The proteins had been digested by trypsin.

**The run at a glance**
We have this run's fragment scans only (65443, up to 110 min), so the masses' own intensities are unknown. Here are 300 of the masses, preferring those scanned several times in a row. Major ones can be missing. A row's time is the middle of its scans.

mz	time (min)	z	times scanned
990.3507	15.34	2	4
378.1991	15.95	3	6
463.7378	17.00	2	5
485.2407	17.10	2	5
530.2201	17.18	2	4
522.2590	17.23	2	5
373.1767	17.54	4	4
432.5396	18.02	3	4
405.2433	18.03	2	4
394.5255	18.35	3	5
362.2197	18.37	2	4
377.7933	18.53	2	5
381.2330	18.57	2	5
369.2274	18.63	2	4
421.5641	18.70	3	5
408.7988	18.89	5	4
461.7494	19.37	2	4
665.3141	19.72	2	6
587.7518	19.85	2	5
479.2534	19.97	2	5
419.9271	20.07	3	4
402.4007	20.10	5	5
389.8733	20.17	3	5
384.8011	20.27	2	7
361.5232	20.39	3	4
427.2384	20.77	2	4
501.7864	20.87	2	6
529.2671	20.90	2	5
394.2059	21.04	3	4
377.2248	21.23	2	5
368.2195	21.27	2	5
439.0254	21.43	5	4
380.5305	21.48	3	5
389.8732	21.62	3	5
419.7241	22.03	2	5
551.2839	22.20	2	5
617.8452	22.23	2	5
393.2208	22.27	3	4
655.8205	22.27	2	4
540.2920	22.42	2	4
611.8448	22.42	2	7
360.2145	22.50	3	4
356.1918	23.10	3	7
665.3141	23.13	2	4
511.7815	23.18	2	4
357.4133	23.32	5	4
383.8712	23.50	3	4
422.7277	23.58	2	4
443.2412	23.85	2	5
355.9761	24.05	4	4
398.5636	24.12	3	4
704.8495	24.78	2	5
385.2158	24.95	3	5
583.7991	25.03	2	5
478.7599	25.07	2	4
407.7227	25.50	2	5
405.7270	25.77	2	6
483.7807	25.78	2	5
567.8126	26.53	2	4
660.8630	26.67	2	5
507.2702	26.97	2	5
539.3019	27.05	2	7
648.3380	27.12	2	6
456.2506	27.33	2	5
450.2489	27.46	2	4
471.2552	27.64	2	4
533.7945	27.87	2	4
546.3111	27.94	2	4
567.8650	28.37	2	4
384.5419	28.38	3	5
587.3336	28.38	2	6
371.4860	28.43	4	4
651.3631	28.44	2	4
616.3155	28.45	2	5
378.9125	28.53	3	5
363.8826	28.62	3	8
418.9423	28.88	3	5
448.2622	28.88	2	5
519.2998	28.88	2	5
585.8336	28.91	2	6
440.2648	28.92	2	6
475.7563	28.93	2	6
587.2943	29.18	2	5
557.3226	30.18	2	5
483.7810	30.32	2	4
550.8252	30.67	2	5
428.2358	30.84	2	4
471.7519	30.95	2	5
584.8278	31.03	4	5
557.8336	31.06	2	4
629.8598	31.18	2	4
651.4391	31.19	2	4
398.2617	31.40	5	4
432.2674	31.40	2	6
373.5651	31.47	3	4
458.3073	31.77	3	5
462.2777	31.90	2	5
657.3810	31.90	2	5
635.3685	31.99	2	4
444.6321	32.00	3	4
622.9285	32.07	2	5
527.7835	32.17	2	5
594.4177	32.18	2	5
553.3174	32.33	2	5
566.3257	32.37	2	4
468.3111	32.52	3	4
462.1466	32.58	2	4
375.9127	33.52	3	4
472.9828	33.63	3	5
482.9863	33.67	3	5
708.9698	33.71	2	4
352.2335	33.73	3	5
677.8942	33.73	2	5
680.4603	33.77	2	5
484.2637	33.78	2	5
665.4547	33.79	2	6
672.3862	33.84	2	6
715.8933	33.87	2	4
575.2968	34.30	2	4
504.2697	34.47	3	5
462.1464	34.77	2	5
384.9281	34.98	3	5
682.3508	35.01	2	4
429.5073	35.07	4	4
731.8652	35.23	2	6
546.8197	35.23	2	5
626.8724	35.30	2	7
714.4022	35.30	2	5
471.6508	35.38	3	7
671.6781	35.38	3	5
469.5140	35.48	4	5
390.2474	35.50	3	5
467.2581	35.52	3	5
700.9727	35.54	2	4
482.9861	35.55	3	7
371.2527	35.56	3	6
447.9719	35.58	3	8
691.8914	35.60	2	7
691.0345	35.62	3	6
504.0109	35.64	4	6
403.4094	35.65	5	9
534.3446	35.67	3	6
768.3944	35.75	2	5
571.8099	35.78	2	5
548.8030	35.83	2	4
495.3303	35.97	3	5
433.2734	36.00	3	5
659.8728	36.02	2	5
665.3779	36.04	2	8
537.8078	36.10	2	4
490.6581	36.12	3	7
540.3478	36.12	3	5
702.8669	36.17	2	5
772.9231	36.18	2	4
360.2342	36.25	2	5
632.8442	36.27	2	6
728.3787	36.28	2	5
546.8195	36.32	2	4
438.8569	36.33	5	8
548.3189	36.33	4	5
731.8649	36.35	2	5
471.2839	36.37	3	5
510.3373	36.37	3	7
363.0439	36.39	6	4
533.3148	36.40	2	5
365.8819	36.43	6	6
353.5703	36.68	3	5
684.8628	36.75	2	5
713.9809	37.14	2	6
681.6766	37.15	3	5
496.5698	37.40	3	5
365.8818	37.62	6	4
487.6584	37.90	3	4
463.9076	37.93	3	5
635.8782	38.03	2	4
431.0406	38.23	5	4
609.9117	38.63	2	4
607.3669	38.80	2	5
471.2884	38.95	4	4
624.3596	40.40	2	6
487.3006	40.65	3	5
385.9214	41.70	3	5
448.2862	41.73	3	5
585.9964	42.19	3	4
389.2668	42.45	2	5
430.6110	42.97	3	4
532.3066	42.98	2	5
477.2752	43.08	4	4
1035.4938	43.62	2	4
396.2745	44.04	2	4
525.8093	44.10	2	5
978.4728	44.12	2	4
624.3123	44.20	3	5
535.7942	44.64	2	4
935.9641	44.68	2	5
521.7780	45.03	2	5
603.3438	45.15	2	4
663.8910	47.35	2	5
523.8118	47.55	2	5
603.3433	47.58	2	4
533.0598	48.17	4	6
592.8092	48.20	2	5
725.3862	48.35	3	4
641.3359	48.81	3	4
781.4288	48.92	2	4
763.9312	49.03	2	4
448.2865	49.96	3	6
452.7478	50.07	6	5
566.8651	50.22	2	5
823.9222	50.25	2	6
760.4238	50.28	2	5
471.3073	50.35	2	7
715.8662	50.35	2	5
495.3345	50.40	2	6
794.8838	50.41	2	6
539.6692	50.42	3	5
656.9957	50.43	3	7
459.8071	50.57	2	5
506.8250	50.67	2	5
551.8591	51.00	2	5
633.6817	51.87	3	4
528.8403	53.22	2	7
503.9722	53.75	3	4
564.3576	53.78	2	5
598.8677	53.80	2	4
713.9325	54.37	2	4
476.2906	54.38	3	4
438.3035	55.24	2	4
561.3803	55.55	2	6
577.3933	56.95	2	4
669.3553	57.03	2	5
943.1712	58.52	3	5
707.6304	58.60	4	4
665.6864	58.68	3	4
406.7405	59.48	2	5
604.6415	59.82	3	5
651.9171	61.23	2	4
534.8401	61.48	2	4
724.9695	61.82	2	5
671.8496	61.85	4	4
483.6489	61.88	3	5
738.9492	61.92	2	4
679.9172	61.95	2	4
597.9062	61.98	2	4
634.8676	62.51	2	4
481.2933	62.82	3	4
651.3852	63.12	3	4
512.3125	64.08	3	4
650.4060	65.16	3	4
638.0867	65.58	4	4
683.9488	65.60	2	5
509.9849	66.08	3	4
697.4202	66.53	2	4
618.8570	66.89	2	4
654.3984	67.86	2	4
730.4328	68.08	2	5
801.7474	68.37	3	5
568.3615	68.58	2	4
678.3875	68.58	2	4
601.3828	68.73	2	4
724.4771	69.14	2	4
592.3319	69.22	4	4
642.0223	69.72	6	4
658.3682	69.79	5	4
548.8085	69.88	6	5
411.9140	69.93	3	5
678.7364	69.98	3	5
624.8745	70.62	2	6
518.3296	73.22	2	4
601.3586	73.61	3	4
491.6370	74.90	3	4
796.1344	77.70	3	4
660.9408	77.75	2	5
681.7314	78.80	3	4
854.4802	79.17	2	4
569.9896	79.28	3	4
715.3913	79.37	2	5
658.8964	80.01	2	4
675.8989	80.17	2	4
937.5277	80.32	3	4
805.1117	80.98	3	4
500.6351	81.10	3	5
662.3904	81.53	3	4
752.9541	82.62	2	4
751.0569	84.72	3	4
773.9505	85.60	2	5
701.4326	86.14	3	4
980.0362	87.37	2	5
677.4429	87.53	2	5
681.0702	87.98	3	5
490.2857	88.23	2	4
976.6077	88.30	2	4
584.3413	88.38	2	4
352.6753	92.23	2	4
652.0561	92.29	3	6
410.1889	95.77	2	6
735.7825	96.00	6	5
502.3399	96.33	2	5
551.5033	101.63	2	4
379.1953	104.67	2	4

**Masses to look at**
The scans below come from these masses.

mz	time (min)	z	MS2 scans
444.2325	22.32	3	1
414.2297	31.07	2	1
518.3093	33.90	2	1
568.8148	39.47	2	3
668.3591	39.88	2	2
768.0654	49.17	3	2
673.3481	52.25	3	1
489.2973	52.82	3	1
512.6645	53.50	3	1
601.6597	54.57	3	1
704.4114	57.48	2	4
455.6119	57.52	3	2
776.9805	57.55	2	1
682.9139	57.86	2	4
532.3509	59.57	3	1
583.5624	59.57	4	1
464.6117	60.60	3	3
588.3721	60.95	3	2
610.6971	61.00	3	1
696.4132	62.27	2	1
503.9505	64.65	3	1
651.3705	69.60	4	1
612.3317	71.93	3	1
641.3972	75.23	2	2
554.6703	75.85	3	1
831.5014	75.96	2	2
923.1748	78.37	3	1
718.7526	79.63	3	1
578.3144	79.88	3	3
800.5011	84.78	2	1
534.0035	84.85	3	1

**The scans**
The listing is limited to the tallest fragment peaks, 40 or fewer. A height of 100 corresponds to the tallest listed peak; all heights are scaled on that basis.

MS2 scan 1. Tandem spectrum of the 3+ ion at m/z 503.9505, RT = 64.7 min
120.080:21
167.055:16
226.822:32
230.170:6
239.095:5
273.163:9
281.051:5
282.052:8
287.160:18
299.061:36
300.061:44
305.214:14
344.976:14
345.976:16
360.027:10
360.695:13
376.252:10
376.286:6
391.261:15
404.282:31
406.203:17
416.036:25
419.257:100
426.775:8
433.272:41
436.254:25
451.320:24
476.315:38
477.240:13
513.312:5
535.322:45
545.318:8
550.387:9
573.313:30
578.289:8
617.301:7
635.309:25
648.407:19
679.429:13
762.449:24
Match: (tmtpro)-VMINLGTAGSSR 0.99
Peak assignments: 305.214 cleaved tag; 376.286 a1; 404.282 b1; 406.203 y4; 477.240 y5; 535.322 b2; 578.289 y6; 617.301 y7-H2O; 635.309 y7; 648.407 b3; 762.449 b4

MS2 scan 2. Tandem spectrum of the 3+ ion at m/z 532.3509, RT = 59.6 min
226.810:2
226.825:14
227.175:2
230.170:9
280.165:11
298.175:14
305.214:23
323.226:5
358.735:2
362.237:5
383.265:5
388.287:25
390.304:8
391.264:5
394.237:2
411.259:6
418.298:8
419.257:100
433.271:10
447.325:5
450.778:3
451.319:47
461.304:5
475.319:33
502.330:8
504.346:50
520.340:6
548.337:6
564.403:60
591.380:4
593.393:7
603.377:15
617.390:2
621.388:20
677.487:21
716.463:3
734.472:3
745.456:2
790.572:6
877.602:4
Match: TSK(tmtpro)PSLILK(tmtpro) 0.99
Peak assignments: 280.165 internal PSL-H2O; 298.175 internal PSL; 305.214 cleaved tag; 394.237 b5-H2O++; 411.259 internal PSLI; 450.778 b6-H2O++; 451.319 y1; 564.403 y2; 593.393 a3; 603.377 b3-H2O; 617.390 internal SK(tmtpro)P; 621.388 b3; 677.487 y3; 790.572 y4; 877.602 y5

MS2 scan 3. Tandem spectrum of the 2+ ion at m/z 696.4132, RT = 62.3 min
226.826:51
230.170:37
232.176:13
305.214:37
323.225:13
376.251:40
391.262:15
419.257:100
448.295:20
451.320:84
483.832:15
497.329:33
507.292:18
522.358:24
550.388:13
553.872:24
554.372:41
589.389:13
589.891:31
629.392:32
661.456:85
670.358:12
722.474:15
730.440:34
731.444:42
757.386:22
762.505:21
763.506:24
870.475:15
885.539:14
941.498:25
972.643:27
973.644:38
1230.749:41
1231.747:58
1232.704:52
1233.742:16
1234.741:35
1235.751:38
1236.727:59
Match: (tmtpro)-AMYSIAK(tmtpro) 0.99
Peak assignments: 305.214 cleaved tag; 376.251 b1; 451.320 y1; 507.292 b2; 522.358 y2; 670.358 b3; 722.474 y4; 757.386 b4; 870.475 b5; 885.539 y5
Probable co-eluting peptide: (tmtpro)-NPLTPIK(tmtpro) (2+, m/z 695.95): 629.392 b3; 661.456 y3; 730.440 b4; 762.505 y4; 972.643 y6

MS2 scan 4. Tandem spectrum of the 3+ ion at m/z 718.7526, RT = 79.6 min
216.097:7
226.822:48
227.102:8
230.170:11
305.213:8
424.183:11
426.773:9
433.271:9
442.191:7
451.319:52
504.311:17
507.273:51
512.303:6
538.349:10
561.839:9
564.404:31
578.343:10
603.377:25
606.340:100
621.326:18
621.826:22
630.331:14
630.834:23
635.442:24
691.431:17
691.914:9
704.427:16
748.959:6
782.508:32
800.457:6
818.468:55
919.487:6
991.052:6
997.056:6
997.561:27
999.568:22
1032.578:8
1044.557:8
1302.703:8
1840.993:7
Match: (tmtpro)-QAVTNPQNTLFAIK(tmtpro) as its M+1 isotope 0.90
Peak assignments: 305.213 cleaved tag; 433.271 b1; 451.319 y1; 504.311 b2; 564.404 y2; 603.377 b3; 635.442 y3; 704.427 b4; 782.508 y4; 800.457 b5-H2O; 818.468 b5

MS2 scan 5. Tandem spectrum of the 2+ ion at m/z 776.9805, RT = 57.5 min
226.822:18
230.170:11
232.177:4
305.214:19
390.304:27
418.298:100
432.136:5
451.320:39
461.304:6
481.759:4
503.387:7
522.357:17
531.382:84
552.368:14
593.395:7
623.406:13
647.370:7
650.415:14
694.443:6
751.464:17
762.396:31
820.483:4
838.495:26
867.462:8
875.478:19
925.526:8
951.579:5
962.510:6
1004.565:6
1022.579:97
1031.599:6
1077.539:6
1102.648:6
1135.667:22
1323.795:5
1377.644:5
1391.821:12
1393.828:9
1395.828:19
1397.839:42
Match: (tmtpro)-IIPSSTGAAK(tmtpro) 0.99
Peak assignments: 305.214 cleaved tag; 390.304 a1; 418.298 b1; 451.320 y1; 503.387 a2; 522.357 y2; 531.382 b2; 593.395 y3; 650.415 y4; 751.464 y5; 820.483 y6-H2O; 838.495 y6; 925.526 y7; 1004.565 y8-H2O; 1022.579 y8; 1031.599 b8; 1102.648 b9; 1135.667 y9

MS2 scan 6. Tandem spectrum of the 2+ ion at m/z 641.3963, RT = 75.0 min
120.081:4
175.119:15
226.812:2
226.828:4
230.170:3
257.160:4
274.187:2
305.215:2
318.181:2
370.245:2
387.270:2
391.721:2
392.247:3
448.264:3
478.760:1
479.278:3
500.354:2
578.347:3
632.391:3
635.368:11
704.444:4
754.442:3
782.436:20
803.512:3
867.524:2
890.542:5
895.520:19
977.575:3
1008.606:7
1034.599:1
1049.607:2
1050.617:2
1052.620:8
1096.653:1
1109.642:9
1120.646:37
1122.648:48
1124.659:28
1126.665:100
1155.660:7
Match: (tmtpro)-SSVGFLIVR 0.99
Peak assignments: 120.081 immonium F; 175.119 y1; 257.160 y2-NH3; 274.187 y2; 305.215 cleaved tag; 318.181 internal GFL; 370.245 y3-NH3; 387.270 y3; 392.247 b1; 479.278 b2; 500.354 y4; 578.347 b3; 632.391 precursor-H2O++; 635.368 b4; 704.444 y6; 754.442 a5; 782.436 b5; 803.512 y7; 867.524 a6; 890.542 y8; 895.520 b6; 1008.606 b7

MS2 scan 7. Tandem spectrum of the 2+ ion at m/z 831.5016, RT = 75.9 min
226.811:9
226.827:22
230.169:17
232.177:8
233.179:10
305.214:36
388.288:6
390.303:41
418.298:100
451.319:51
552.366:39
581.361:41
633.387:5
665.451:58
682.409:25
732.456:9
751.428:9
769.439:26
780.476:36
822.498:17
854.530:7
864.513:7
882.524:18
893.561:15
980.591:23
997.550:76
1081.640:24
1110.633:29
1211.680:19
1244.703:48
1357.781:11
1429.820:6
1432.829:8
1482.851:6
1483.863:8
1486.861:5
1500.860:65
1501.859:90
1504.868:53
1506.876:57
Match: (tmtpro)-IYTSLDLTK(tmtpro) 0.99
Peak assignments: 305.214 cleaved tag; 390.303 a1; 418.298 b1; 451.319 y1; 552.366 y2; 581.361 b2; 665.451 y3; 682.409 b3; 751.428 b4-H2O; 769.439 b4; 780.476 y4; 822.498 precursor-H2O++; 854.530 a5; 864.513 b5-H2O; 882.524 b5; 893.561 y5; 980.591 y6; 997.550 b6; 1081.640 y7; 1110.633 b7; 1211.680 b8; 1244.703 y8

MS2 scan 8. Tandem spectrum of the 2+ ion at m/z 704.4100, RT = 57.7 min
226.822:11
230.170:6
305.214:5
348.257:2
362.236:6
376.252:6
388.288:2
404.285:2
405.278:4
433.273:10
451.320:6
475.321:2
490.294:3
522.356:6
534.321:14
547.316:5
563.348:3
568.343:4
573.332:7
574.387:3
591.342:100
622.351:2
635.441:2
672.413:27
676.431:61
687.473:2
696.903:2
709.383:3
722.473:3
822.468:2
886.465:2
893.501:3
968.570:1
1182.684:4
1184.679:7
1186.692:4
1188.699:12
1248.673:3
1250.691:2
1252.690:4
Against scan 3, this peptide measures about 15.99 Da heavier. The peaks in common include that scan's b1, y1, y2 and y4. Shifted by that mass: that scan's b5 to 886.465.
Match: (tmtpro)-AM(ox)YSIAK(tmtpro) 0.90
Peak assignments: 305.214 cleaved tag; 348.257 a1; 376.252 b1; 451.320 y1; 522.356 y2; 622.351 b3-CH4SO; 635.441 y3; 672.413 precursor-CH4SO++; 709.383 b4-CH4SO; 722.473 y4; 822.468 b5-CH4SO; 886.465 b5; 893.501 b6-CH4SO; 968.570 y6-CH4SO

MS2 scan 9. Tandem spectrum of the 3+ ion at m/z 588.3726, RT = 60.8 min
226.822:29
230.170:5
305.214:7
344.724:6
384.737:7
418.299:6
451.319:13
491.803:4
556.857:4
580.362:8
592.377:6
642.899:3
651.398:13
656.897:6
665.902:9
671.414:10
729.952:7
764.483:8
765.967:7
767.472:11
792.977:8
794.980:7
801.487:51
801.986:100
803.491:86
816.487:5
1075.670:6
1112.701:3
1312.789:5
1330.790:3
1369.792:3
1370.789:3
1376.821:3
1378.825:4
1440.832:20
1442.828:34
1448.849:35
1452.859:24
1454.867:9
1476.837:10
Match: (tmtpro)-LNRPLTLAEK(tmtpro) 0.99
Peak assignments: 305.214 cleaved tag; 344.724 b3++; 384.737 b4-NH3++; 418.299 b1; 451.319 y1; 491.803 b6-NH3++; 556.857 b7++; 580.362 y2; 592.377 b8++; 651.398 y3; 656.897 b9++; 671.414 b3-NH3; 764.483 y4; 1075.670 y7; 1112.701 b7; 1312.789 b9

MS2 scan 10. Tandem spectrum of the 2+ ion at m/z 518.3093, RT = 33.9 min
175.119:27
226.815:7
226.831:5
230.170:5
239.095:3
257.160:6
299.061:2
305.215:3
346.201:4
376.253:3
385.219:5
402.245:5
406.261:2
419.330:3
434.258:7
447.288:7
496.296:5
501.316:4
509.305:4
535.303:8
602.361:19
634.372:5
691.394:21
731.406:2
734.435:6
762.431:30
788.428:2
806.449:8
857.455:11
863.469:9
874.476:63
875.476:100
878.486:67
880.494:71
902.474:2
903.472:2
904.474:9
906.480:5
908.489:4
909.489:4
Match: (tmtpro)-ETVGAVR 0.99
Peak assignments: 175.119 y1; 257.160 y2-NH3; 305.215 cleaved tag; 385.219 y4-NH3; 402.245 y4; 406.261 a1; 434.258 b1; 501.316 y5; 509.305 precursor-H2O++; 535.303 b2; 602.361 y6; 634.372 b3; 691.394 b4; 734.435 a5; 762.431 b5

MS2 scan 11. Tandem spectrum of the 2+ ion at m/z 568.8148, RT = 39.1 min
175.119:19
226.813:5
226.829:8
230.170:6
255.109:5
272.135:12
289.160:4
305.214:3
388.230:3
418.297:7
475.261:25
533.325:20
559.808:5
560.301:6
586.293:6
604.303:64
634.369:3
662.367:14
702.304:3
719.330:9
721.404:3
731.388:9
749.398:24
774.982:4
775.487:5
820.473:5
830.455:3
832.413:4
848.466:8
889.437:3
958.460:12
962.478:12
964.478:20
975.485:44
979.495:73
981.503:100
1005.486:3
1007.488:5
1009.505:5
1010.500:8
Match: (tmtpro)-LDESVNR 0.99
Peak assignments: 175.119 y1; 272.135 y2-NH3; 289.160 y2; 305.214 cleaved tag; 388.230 y3; 418.297 b1; 475.261 y4; 533.325 b2; 559.808 precursor-H2O++; 560.301 precursor-NH3++; 586.293 y5-H2O; 604.303 y5; 634.369 a3; 662.367 b3; 702.304 y6-NH3; 719.330 y6; 721.404 a4; 731.388 b4-H2O; 749.398 b4; 820.473 a5; 830.455 b5-H2O; 848.466 b5

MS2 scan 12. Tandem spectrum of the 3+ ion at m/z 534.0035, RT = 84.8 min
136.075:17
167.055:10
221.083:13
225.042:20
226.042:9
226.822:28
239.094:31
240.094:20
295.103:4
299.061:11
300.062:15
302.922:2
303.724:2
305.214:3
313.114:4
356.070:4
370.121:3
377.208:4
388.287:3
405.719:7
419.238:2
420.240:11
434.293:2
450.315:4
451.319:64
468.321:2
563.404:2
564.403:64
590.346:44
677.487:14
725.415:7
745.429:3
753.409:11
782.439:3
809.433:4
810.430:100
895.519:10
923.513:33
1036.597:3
Match: (tmtpro)-DLGYGLLLK(tmtpro) 0.99
Peak assignments: 136.075 immonium Y; 305.214 cleaved tag; 420.240 b1; 434.293 y1-NH3; 451.319 y1; 564.403 y2; 590.346 b3; 677.487 y3; 725.415 a4; 753.409 b4; 782.439 a5; 810.430 b5; 895.519 a6; 923.513 b6; 1036.597 b7

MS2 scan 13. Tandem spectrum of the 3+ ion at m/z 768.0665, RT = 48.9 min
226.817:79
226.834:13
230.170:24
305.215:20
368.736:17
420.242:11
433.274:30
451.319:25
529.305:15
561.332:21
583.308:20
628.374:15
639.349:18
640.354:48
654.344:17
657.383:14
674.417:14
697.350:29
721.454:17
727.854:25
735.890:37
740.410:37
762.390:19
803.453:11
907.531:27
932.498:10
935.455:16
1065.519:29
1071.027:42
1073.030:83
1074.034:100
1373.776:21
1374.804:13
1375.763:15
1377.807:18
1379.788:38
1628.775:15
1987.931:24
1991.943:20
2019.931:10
Match: (tmtpro)-QQIEEATSD(-h2o)YDREK(tmtpro) 0.25 or (tmtpro)-QQIEEATSDYD(-h2o)REK(tmtpro) 0.25 or (tmtpro)-QQIEEAT(-h2o)SDYDREK(tmtpro) 0.20 or (tmtpro)-QQIEEATS(-h2o)DYDREK(tmtpro) 0.15
Peak assignments for the first candidate: 305.215 cleaved tag; 368.736 y3++; 433.274 b1; 451.319 y1; 561.332 b2; 657.383 b3-NH3; 674.417 b3; 762.390 precursor-NH3+++; 803.453 b4; 932.498 b5; 935.455 y13++; 1628.775 y11

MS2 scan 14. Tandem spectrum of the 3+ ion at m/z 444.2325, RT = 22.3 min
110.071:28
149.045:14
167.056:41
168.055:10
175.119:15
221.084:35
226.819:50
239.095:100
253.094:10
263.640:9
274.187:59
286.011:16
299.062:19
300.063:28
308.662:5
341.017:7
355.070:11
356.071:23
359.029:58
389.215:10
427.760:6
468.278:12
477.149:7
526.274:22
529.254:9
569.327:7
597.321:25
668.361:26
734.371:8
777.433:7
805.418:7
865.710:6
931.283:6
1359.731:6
Match: (tmtpro)-YEAHHDVR 0.99
Peak assignments: 110.071 immonium H; 175.119 y1; 263.640 y4++; 274.187 y2; 389.215 y3; 468.278 b1; 526.274 y4; 529.254 b6++; 569.327 a2; 597.321 b2; 668.361 b3; 734.371 y6; 805.418 b4

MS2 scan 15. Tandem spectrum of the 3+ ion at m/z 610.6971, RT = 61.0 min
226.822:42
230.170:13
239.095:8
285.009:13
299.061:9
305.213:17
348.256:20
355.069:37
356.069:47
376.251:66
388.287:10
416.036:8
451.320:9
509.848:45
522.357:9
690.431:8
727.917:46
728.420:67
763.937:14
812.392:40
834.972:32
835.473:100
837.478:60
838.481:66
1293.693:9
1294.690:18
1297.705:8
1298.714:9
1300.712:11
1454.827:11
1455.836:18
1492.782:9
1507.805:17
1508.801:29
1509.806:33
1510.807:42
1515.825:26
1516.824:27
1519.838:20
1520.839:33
Match: (tmtpro)-APLK(tmtpro)PYTFER 0.90
Peak assignments: 305.213 cleaved tag; 348.256 a1; 376.251 b1; 509.848 b4++; 690.431 b7++; 727.917 y9++; 728.420 y9++ isotope; 812.392 y6; 1454.827 y9; 1455.836 y9 isotope

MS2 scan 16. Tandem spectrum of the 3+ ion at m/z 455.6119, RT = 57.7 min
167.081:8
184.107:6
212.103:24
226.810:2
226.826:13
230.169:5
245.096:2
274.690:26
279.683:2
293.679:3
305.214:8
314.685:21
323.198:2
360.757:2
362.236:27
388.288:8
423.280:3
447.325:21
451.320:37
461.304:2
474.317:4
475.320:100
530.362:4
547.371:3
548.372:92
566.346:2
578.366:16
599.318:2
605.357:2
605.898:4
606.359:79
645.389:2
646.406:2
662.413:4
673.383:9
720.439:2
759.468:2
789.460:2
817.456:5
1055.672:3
Match: (tmtpro)-GLMPNPK(tmtpro) 0.99
Peak assignments: 184.107 internal PN-CO; 212.103 internal PN; 274.690 y2++; 305.214 cleaved tag; 323.198 y3-NH3++; 362.236 b1; 447.325 a2; 451.320 y1; 475.320 b2; 530.362 y2-H2O; 548.372 y2; 578.366 a3; 606.359 b3; 645.389 y3-NH3; 662.413 y3; 759.468 y4; 789.460 a5; 817.456 b5

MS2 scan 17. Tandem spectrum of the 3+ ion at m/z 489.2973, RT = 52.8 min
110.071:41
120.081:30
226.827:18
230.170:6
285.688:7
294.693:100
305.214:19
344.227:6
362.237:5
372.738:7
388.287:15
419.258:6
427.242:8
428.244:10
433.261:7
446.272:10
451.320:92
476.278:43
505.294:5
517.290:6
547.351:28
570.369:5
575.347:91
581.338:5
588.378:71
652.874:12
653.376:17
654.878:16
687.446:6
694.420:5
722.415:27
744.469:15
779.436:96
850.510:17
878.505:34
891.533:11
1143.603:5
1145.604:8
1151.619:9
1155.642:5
Match: (tmtpro)-GGGVFGVHK(tmtpro) 0.99
Peak assignments: 110.071 immonium H; 120.081 immonium F; 294.693 y2++; 305.214 cleaved tag; 344.227 y3++; 362.237 b1; 372.738 y4++; 419.258 b2; 446.272 y5++; 451.320 y1; 476.278 b3; 547.351 a4; 570.369 y2-H2O; 575.347 b4; 588.378 y2; 687.446 y3; 694.420 a5; 722.415 b5; 744.469 y4; 779.436 b6; 850.510 a7; 878.505 b7; 891.533 y5

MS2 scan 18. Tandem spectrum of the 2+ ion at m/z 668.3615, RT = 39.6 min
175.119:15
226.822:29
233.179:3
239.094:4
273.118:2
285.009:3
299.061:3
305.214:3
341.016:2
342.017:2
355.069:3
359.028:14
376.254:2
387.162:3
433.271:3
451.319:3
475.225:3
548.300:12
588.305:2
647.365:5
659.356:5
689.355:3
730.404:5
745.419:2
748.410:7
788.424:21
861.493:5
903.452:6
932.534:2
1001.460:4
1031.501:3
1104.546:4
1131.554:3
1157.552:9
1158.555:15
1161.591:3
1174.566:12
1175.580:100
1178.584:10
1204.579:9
Match: (tmtpro)-QDVTLANDR 0.99
Peak assignments: 175.119 y1; 273.118 y2-NH3; 305.214 cleaved tag; 387.162 y3-NH3; 433.271 b1; 475.225 y4; 548.300 b2; 588.305 y5; 647.365 b3; 659.356 precursor-H2O++; 689.355 y6; 730.404 b4-H2O; 748.410 b4; 788.424 y7; 861.493 b5; 903.452 y8; 932.534 b6; 1161.591 b8

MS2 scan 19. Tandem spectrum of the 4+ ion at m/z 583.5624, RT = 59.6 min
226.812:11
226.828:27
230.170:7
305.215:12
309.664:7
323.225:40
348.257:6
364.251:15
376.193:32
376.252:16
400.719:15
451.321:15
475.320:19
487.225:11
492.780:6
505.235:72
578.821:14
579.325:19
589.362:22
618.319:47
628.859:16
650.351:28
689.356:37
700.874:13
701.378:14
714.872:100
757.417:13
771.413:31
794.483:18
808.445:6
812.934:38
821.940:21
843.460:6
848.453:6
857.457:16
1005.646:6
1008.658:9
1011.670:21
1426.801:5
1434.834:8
Match: (tmtpro)-AVNPNIRDDELTAIESNR 0.99
Peak assignments: 305.215 cleaved tag; 309.664 y5++; 348.257 a1; 376.193 y3; 376.252 b1; 475.320 b2; 487.225 y4-H2O; 505.235 y4; 589.362 b3; 618.319 y5; 650.351 b9++; 689.356 y6; 714.872 b10++; 771.413 b11++; 812.934 b12-H2O++; 821.940 b12++; 848.453 b13-H2O++; 857.457 b13++

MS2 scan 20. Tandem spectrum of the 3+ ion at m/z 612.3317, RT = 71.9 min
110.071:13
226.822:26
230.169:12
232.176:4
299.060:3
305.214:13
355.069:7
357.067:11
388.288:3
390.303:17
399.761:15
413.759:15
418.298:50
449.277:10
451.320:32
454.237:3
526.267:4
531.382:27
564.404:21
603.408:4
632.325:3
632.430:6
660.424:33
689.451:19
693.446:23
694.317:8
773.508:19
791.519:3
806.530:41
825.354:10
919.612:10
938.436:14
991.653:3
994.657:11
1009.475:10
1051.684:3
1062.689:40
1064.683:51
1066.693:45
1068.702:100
Match: (tmtpro)-ILTGHALMFEQDR 0.99
Peak assignments: 110.071 immonium H; 305.214 cleaved tag; 390.303 a1; 413.759 b5++; 418.298 b1; 449.277 b6++; 531.382 b2; 632.430 b3; 689.451 b4; 694.317 y5; 825.354 y6; 938.436 y7; 1009.475 y8

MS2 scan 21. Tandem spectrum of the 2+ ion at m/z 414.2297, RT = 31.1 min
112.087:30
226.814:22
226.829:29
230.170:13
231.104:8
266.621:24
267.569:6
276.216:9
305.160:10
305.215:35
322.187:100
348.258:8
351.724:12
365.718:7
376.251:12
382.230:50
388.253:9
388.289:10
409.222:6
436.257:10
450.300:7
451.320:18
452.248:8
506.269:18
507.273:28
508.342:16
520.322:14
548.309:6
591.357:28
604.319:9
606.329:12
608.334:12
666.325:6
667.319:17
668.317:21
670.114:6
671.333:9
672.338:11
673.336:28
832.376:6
Match: unknown

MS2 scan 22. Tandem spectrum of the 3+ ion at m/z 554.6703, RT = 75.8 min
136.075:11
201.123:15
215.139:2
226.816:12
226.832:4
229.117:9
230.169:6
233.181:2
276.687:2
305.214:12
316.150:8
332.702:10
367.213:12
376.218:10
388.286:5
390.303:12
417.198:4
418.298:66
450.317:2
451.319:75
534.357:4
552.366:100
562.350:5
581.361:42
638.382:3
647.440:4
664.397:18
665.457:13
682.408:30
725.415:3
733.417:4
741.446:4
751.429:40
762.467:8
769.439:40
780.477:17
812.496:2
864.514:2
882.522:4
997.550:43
The same neutral mass as scan 7, in a different charge state and at about the same time. Recurring here: scan 7's b3, b4, b5, b6, y1, y2, y3 and y4.
Match: (tmtpro)-IYTSLDLTK(tmtpro) 0.99
Peak assignments: 136.075 immonium Y; 201.123 internal SL; 215.139 internal LT; 229.117 internal LD; 276.687 y2++; 305.214 cleaved tag; 316.150 internal SLD; 390.303 a1; 417.198 internal TSLD; 418.298 b1; 451.319 y1; 534.357 y2-H2O; 552.366 y2; 581.361 b2; 647.440 y3-H2O; 664.397 b3-H2O; 665.457 y3; 682.408 b3; 741.446 a4; 751.429 b4-H2O; 762.467 y4-H2O; 769.439 b4; 780.477 y4; 864.514 b5-H2O; 882.522 b5; 997.550 b6

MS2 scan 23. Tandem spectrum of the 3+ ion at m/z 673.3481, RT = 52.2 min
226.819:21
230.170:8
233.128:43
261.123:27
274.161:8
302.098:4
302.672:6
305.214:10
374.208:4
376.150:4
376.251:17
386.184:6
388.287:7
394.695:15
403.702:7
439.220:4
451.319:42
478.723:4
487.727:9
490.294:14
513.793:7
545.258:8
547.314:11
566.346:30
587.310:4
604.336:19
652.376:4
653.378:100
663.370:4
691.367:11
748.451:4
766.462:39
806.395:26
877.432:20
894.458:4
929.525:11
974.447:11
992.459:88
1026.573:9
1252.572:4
Match: (tmtpro)-ANGGSDADPYLSDK(tmtpro) 0.99
Peak assignments: 233.128 internal PY-CO; 261.123 internal PY; 302.098 internal DAD; 305.214 cleaved tag; 374.208 internal PYL; 376.150 internal DPY; 376.251 b1; 451.319 y1; 490.294 b2; 513.793 y6++; 547.314 b3; 566.346 y2; 587.310 b4-NH3; 604.336 b4; 653.378 y3; 663.370 a5; 691.367 b5; 748.451 y4-H2O; 766.462 y4; 806.395 b6; 877.432 b7; 929.525 y5; 974.447 b8-H2O; 992.459 b8; 1026.573 y6; 1252.572 b10

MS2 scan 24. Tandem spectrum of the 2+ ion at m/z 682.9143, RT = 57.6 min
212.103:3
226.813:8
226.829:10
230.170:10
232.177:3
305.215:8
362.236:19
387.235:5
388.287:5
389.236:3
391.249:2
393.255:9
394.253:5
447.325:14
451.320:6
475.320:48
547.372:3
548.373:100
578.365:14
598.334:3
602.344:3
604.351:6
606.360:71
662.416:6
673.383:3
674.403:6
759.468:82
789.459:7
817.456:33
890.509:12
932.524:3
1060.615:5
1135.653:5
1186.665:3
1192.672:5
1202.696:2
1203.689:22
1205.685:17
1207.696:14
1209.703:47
Same neutral mass as scan 16, in a different charge state and at about the same time. The peaks in common include scan 16's b1, b2, b3, b5, y1, y2, y3 and y4.
Match: (tmtpro)-GLMPNPK(tmtpro) 0.99
Peak assignments: 212.103 internal PN; 305.215 cleaved tag; 362.236 b1; 447.325 a2; 451.320 y1; 475.320 b2; 548.373 y2; 578.365 a3; 606.360 b3; 662.416 y3; 674.403 precursor-NH3++; 759.468 y4; 789.459 a5; 817.456 b5; 890.509 y5

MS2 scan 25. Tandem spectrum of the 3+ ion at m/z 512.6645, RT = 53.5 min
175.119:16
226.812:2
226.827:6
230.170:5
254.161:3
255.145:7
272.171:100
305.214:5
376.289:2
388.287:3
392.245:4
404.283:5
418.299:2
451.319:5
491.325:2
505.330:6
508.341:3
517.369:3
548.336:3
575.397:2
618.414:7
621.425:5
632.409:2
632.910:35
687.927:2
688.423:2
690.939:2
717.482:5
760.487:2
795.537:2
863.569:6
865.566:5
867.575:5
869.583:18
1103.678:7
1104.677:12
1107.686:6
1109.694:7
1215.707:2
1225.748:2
Match: (tmtpro)-SILVK(tmtpro)DPR 0.95
Peak assignments: 175.119 y1; 254.161 y2-H2O; 255.145 y2-NH3; 272.171 y2; 305.214 cleaved tag; 392.245 b1; 505.330 b2; 548.336 internal K(tmtpro)D; 575.397 b5++; 618.414 b3; 632.910 b6++; 717.482 b4; 760.487 internal LVK(tmtpro)D

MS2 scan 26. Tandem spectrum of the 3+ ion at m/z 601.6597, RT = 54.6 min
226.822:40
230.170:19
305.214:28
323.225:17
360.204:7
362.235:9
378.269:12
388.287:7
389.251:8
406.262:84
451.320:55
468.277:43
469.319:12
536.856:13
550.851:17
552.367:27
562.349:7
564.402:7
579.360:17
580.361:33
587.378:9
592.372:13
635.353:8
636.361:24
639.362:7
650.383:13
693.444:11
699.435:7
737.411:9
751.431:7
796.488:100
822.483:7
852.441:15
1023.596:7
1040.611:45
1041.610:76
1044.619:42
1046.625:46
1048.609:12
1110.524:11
Match: (tmtpro)-YPATDEEIEK(tmtpro) 0.99
Peak assignments: 305.214 cleaved tag; 451.320 y1; 468.277 b1; 562.349 y2-H2O; 580.361 y2; 636.361 b3; 693.444 y3; 737.411 b4; 822.483 y4; 852.441 b5; 1110.524 b7

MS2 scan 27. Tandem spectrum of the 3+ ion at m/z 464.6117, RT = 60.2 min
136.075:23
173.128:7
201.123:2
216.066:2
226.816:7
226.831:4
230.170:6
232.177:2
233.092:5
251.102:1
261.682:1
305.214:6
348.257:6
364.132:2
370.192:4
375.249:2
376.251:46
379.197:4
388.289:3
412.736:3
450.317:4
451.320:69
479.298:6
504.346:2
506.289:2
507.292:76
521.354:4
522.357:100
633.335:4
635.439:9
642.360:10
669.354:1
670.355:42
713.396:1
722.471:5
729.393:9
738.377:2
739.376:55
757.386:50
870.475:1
The same neutral mass as scan 3, at another charge, but 2 min earlier. Shared peaks include scan 3's b1, b2, b3, b4, b5, y1, y2 and y4.
Match: (tmtpro)-AMYSIAK(tmtpro) 0.99
Peak assignments: 136.075 immonium Y; 173.128 internal SI-CO; 201.123 internal SI; 233.092 internal YS-H2O; 251.102 internal YS; 261.682 y2++; 305.214 cleaved tag; 348.257 a1; 376.251 b1; 451.320 y1; 479.298 a2; 504.346 y2-H2O; 507.292 b2; 522.357 y2; 635.439 y3; 642.360 a3; 670.355 b3; 722.471 y4; 729.393 a4; 739.376 b4-H2O; 757.386 b4; 870.475 b5

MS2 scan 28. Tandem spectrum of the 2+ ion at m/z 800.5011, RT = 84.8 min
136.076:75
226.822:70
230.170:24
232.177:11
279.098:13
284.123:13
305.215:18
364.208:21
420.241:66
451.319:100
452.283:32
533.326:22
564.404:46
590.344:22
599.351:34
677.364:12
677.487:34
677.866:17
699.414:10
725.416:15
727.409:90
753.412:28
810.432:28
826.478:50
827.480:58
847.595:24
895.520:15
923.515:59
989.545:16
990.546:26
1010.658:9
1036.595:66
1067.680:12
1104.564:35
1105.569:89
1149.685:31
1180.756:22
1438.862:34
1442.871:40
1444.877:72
The same neutral mass as scan 12, at another charge and at about the same time. The peaks in common include that scan's b3, b4, b5, b6, b7, y1, y2 and y3.
Match: (tmtpro)-DLGYGLLLK(tmtpro) 0.99
Peak assignments: 136.076 immonium Y; 305.215 cleaved tag; 420.241 b1; 451.319 y1; 533.326 b2; 564.404 y2; 590.344 b3; 677.487 y3; 725.416 a4; 753.412 b4; 810.432 b5; 847.595 y5; 895.520 a6; 923.515 b6; 1010.658 y6; 1036.595 b7; 1067.680 y7; 1149.685 b8; 1180.756 y8

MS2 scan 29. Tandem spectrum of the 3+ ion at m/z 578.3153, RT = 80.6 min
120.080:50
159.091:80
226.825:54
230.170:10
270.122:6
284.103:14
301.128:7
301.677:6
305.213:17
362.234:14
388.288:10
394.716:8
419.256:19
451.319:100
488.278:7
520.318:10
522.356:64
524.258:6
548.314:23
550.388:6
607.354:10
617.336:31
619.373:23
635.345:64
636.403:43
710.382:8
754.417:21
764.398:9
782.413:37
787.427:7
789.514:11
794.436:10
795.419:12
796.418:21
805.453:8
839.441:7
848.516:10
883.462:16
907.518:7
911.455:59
Match: (tmtpro)-GWSFEWNAK(tmtpro) 0.99
Peak assignments: 120.080 immonium F; 159.091 immonium W; 301.128 internal WN; 305.213 cleaved tag; 362.234 b1; 451.319 y1; 520.318 a2; 522.356 y2; 548.314 b2; 607.354 a3; 617.336 b3-H2O; 619.373 y3-NH3; 635.345 b3; 636.403 y3; 754.417 a4; 764.398 b4-H2O; 782.413 b4; 805.453 y4-NH3; 883.462 a5; 911.455 b5

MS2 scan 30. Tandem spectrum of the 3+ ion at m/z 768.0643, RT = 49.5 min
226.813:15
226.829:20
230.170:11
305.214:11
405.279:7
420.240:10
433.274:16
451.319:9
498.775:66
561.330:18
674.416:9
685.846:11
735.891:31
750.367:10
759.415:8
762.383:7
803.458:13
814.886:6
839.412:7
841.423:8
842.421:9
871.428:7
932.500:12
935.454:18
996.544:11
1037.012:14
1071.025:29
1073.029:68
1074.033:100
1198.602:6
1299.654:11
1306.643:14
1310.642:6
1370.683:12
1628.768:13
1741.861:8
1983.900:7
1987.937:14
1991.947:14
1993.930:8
Match: (tmtpro)-QQIEEATSDYD(-h2o)REK(tmtpro) 0.60 or (tmtpro)-QQIEEATSDYDRE(-h2o)K(tmtpro) 0.30
Peak assignments for the first candidate: 305.214 cleaved tag; 405.279 a1; 433.274 b1; 451.319 y1; 498.775 y5++; 561.330 b2; 674.416 b3; 685.846 y9++; 750.367 y10++; 762.383 precursor-NH3+++; 803.458 b4; 814.886 y11++; 871.428 y12++; 932.500 b5; 935.454 y13++; 996.544 y5; 1198.602 y7; 1299.654 y8; 1306.643 b9; 1370.683 y9; 1628.768 y11; 1741.861 y12

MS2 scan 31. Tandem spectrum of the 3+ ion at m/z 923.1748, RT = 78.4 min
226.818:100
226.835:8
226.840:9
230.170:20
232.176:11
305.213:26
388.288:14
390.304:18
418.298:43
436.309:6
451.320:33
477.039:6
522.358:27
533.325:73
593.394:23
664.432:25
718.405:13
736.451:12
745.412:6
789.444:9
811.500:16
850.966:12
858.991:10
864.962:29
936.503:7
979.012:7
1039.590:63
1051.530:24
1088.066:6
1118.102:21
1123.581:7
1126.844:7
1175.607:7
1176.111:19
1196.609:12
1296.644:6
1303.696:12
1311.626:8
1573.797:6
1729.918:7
Match: (tmtpro)-IN(deam)GQAFDMNK(tmtpro)PMFAAAK(tmtpro) 0.99
Peak assignments: 305.213 cleaved tag; 390.304 a1; 418.298 b1; 451.320 y1; 522.358 y2; 533.325 b2; 593.394 y3; 664.432 y4; 718.405 b4; 736.451 y8++; 789.444 b5; 811.500 y5; 858.991 y10++; 864.962 b10++; 936.503 b6; 979.012 b12++; 1039.590 y7; 1051.530 b7; 1088.066 b14++; 1118.102 y15++; 1123.581 b15++; 1175.607 y16++; 1176.111 y16++ isotope

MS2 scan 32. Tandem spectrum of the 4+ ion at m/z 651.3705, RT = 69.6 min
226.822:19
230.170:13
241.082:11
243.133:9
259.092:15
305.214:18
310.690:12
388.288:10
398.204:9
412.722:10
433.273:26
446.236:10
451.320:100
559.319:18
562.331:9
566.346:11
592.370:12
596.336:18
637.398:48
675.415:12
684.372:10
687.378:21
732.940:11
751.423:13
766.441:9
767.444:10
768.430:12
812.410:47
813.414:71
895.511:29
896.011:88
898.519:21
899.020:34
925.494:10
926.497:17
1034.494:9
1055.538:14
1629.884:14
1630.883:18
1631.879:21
Match: (tmtpro)-WALLK(tmtpro)DEQSVHQIAAER 0.90
Peak assignments: 305.214 cleaved tag; 412.722 y7++; 446.236 y4; 559.319 y5; 562.331 b2; 675.415 b3; 687.378 y6; 732.940 b7++

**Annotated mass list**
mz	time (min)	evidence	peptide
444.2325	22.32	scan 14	(tmtpro)-YEAHHDVR
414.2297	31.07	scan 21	not assigned
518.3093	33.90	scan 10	(tmtpro)-ETVGAVR
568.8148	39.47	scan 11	(tmtpro)-LDESVNR
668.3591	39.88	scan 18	(tmtpro)-QDVTLANDR
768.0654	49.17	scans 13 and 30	(tmtpro)-QQIEEATSDYD(-h2o)REK(tmtpro) (site uncertain)
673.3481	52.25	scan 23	(tmtpro)-ANGGSDADPYLSDK(tmtpro)
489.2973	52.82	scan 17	(tmtpro)-GGGVFGVHK(tmtpro)
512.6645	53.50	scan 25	(tmtpro)-SILVK(tmtpro)DPR
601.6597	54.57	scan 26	(tmtpro)-YPATDEEIEK(tmtpro)
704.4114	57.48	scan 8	(tmtpro)-AM(ox)YSIAK(tmtpro)
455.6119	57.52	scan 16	(tmtpro)-GLMPNPK(tmtpro)
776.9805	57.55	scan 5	(tmtpro)-IIPSSTGAAK(tmtpro)
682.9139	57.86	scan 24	(tmtpro)-GLMPNPK(tmtpro)
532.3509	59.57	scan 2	TSK(tmtpro)PSLILK(tmtpro)
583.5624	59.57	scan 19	(tmtpro)-AVNPNIRDDELTAIESNR
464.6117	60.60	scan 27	(tmtpro)-AMYSIAK(tmtpro)
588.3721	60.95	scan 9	(tmtpro)-LNRPLTLAEK(tmtpro)
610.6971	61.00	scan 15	(tmtpro)-APLK(tmtpro)PYTFER
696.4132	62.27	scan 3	(tmtpro)-AMYSIAK(tmtpro)
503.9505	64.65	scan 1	(tmtpro)-VMINLGTAGSSR
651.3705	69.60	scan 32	(tmtpro)-WALLK(tmtpro)DEQSVHQIAAER
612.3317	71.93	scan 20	(tmtpro)-ILTGHALMFEQDR
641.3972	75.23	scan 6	(tmtpro)-SSVGFLIVR
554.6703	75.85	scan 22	(tmtpro)-IYTSLDLTK(tmtpro)
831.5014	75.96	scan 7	(tmtpro)-IYTSLDLTK(tmtpro)
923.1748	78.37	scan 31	(tmtpro)-IN(deam)GQAFDMNK(tmtpro)PMFAAAK(tmtpro)
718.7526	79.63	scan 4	(tmtpro)-QAVTNPQNTLFAIK(tmtpro) as its M+1 isotope
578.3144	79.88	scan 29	(tmtpro)-GWSFEWNAK(tmtpro)
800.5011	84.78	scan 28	(tmtpro)-DLGYGLLLK(tmtpro)
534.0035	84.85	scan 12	(tmtpro)-DLGYGLLLK(tmtpro)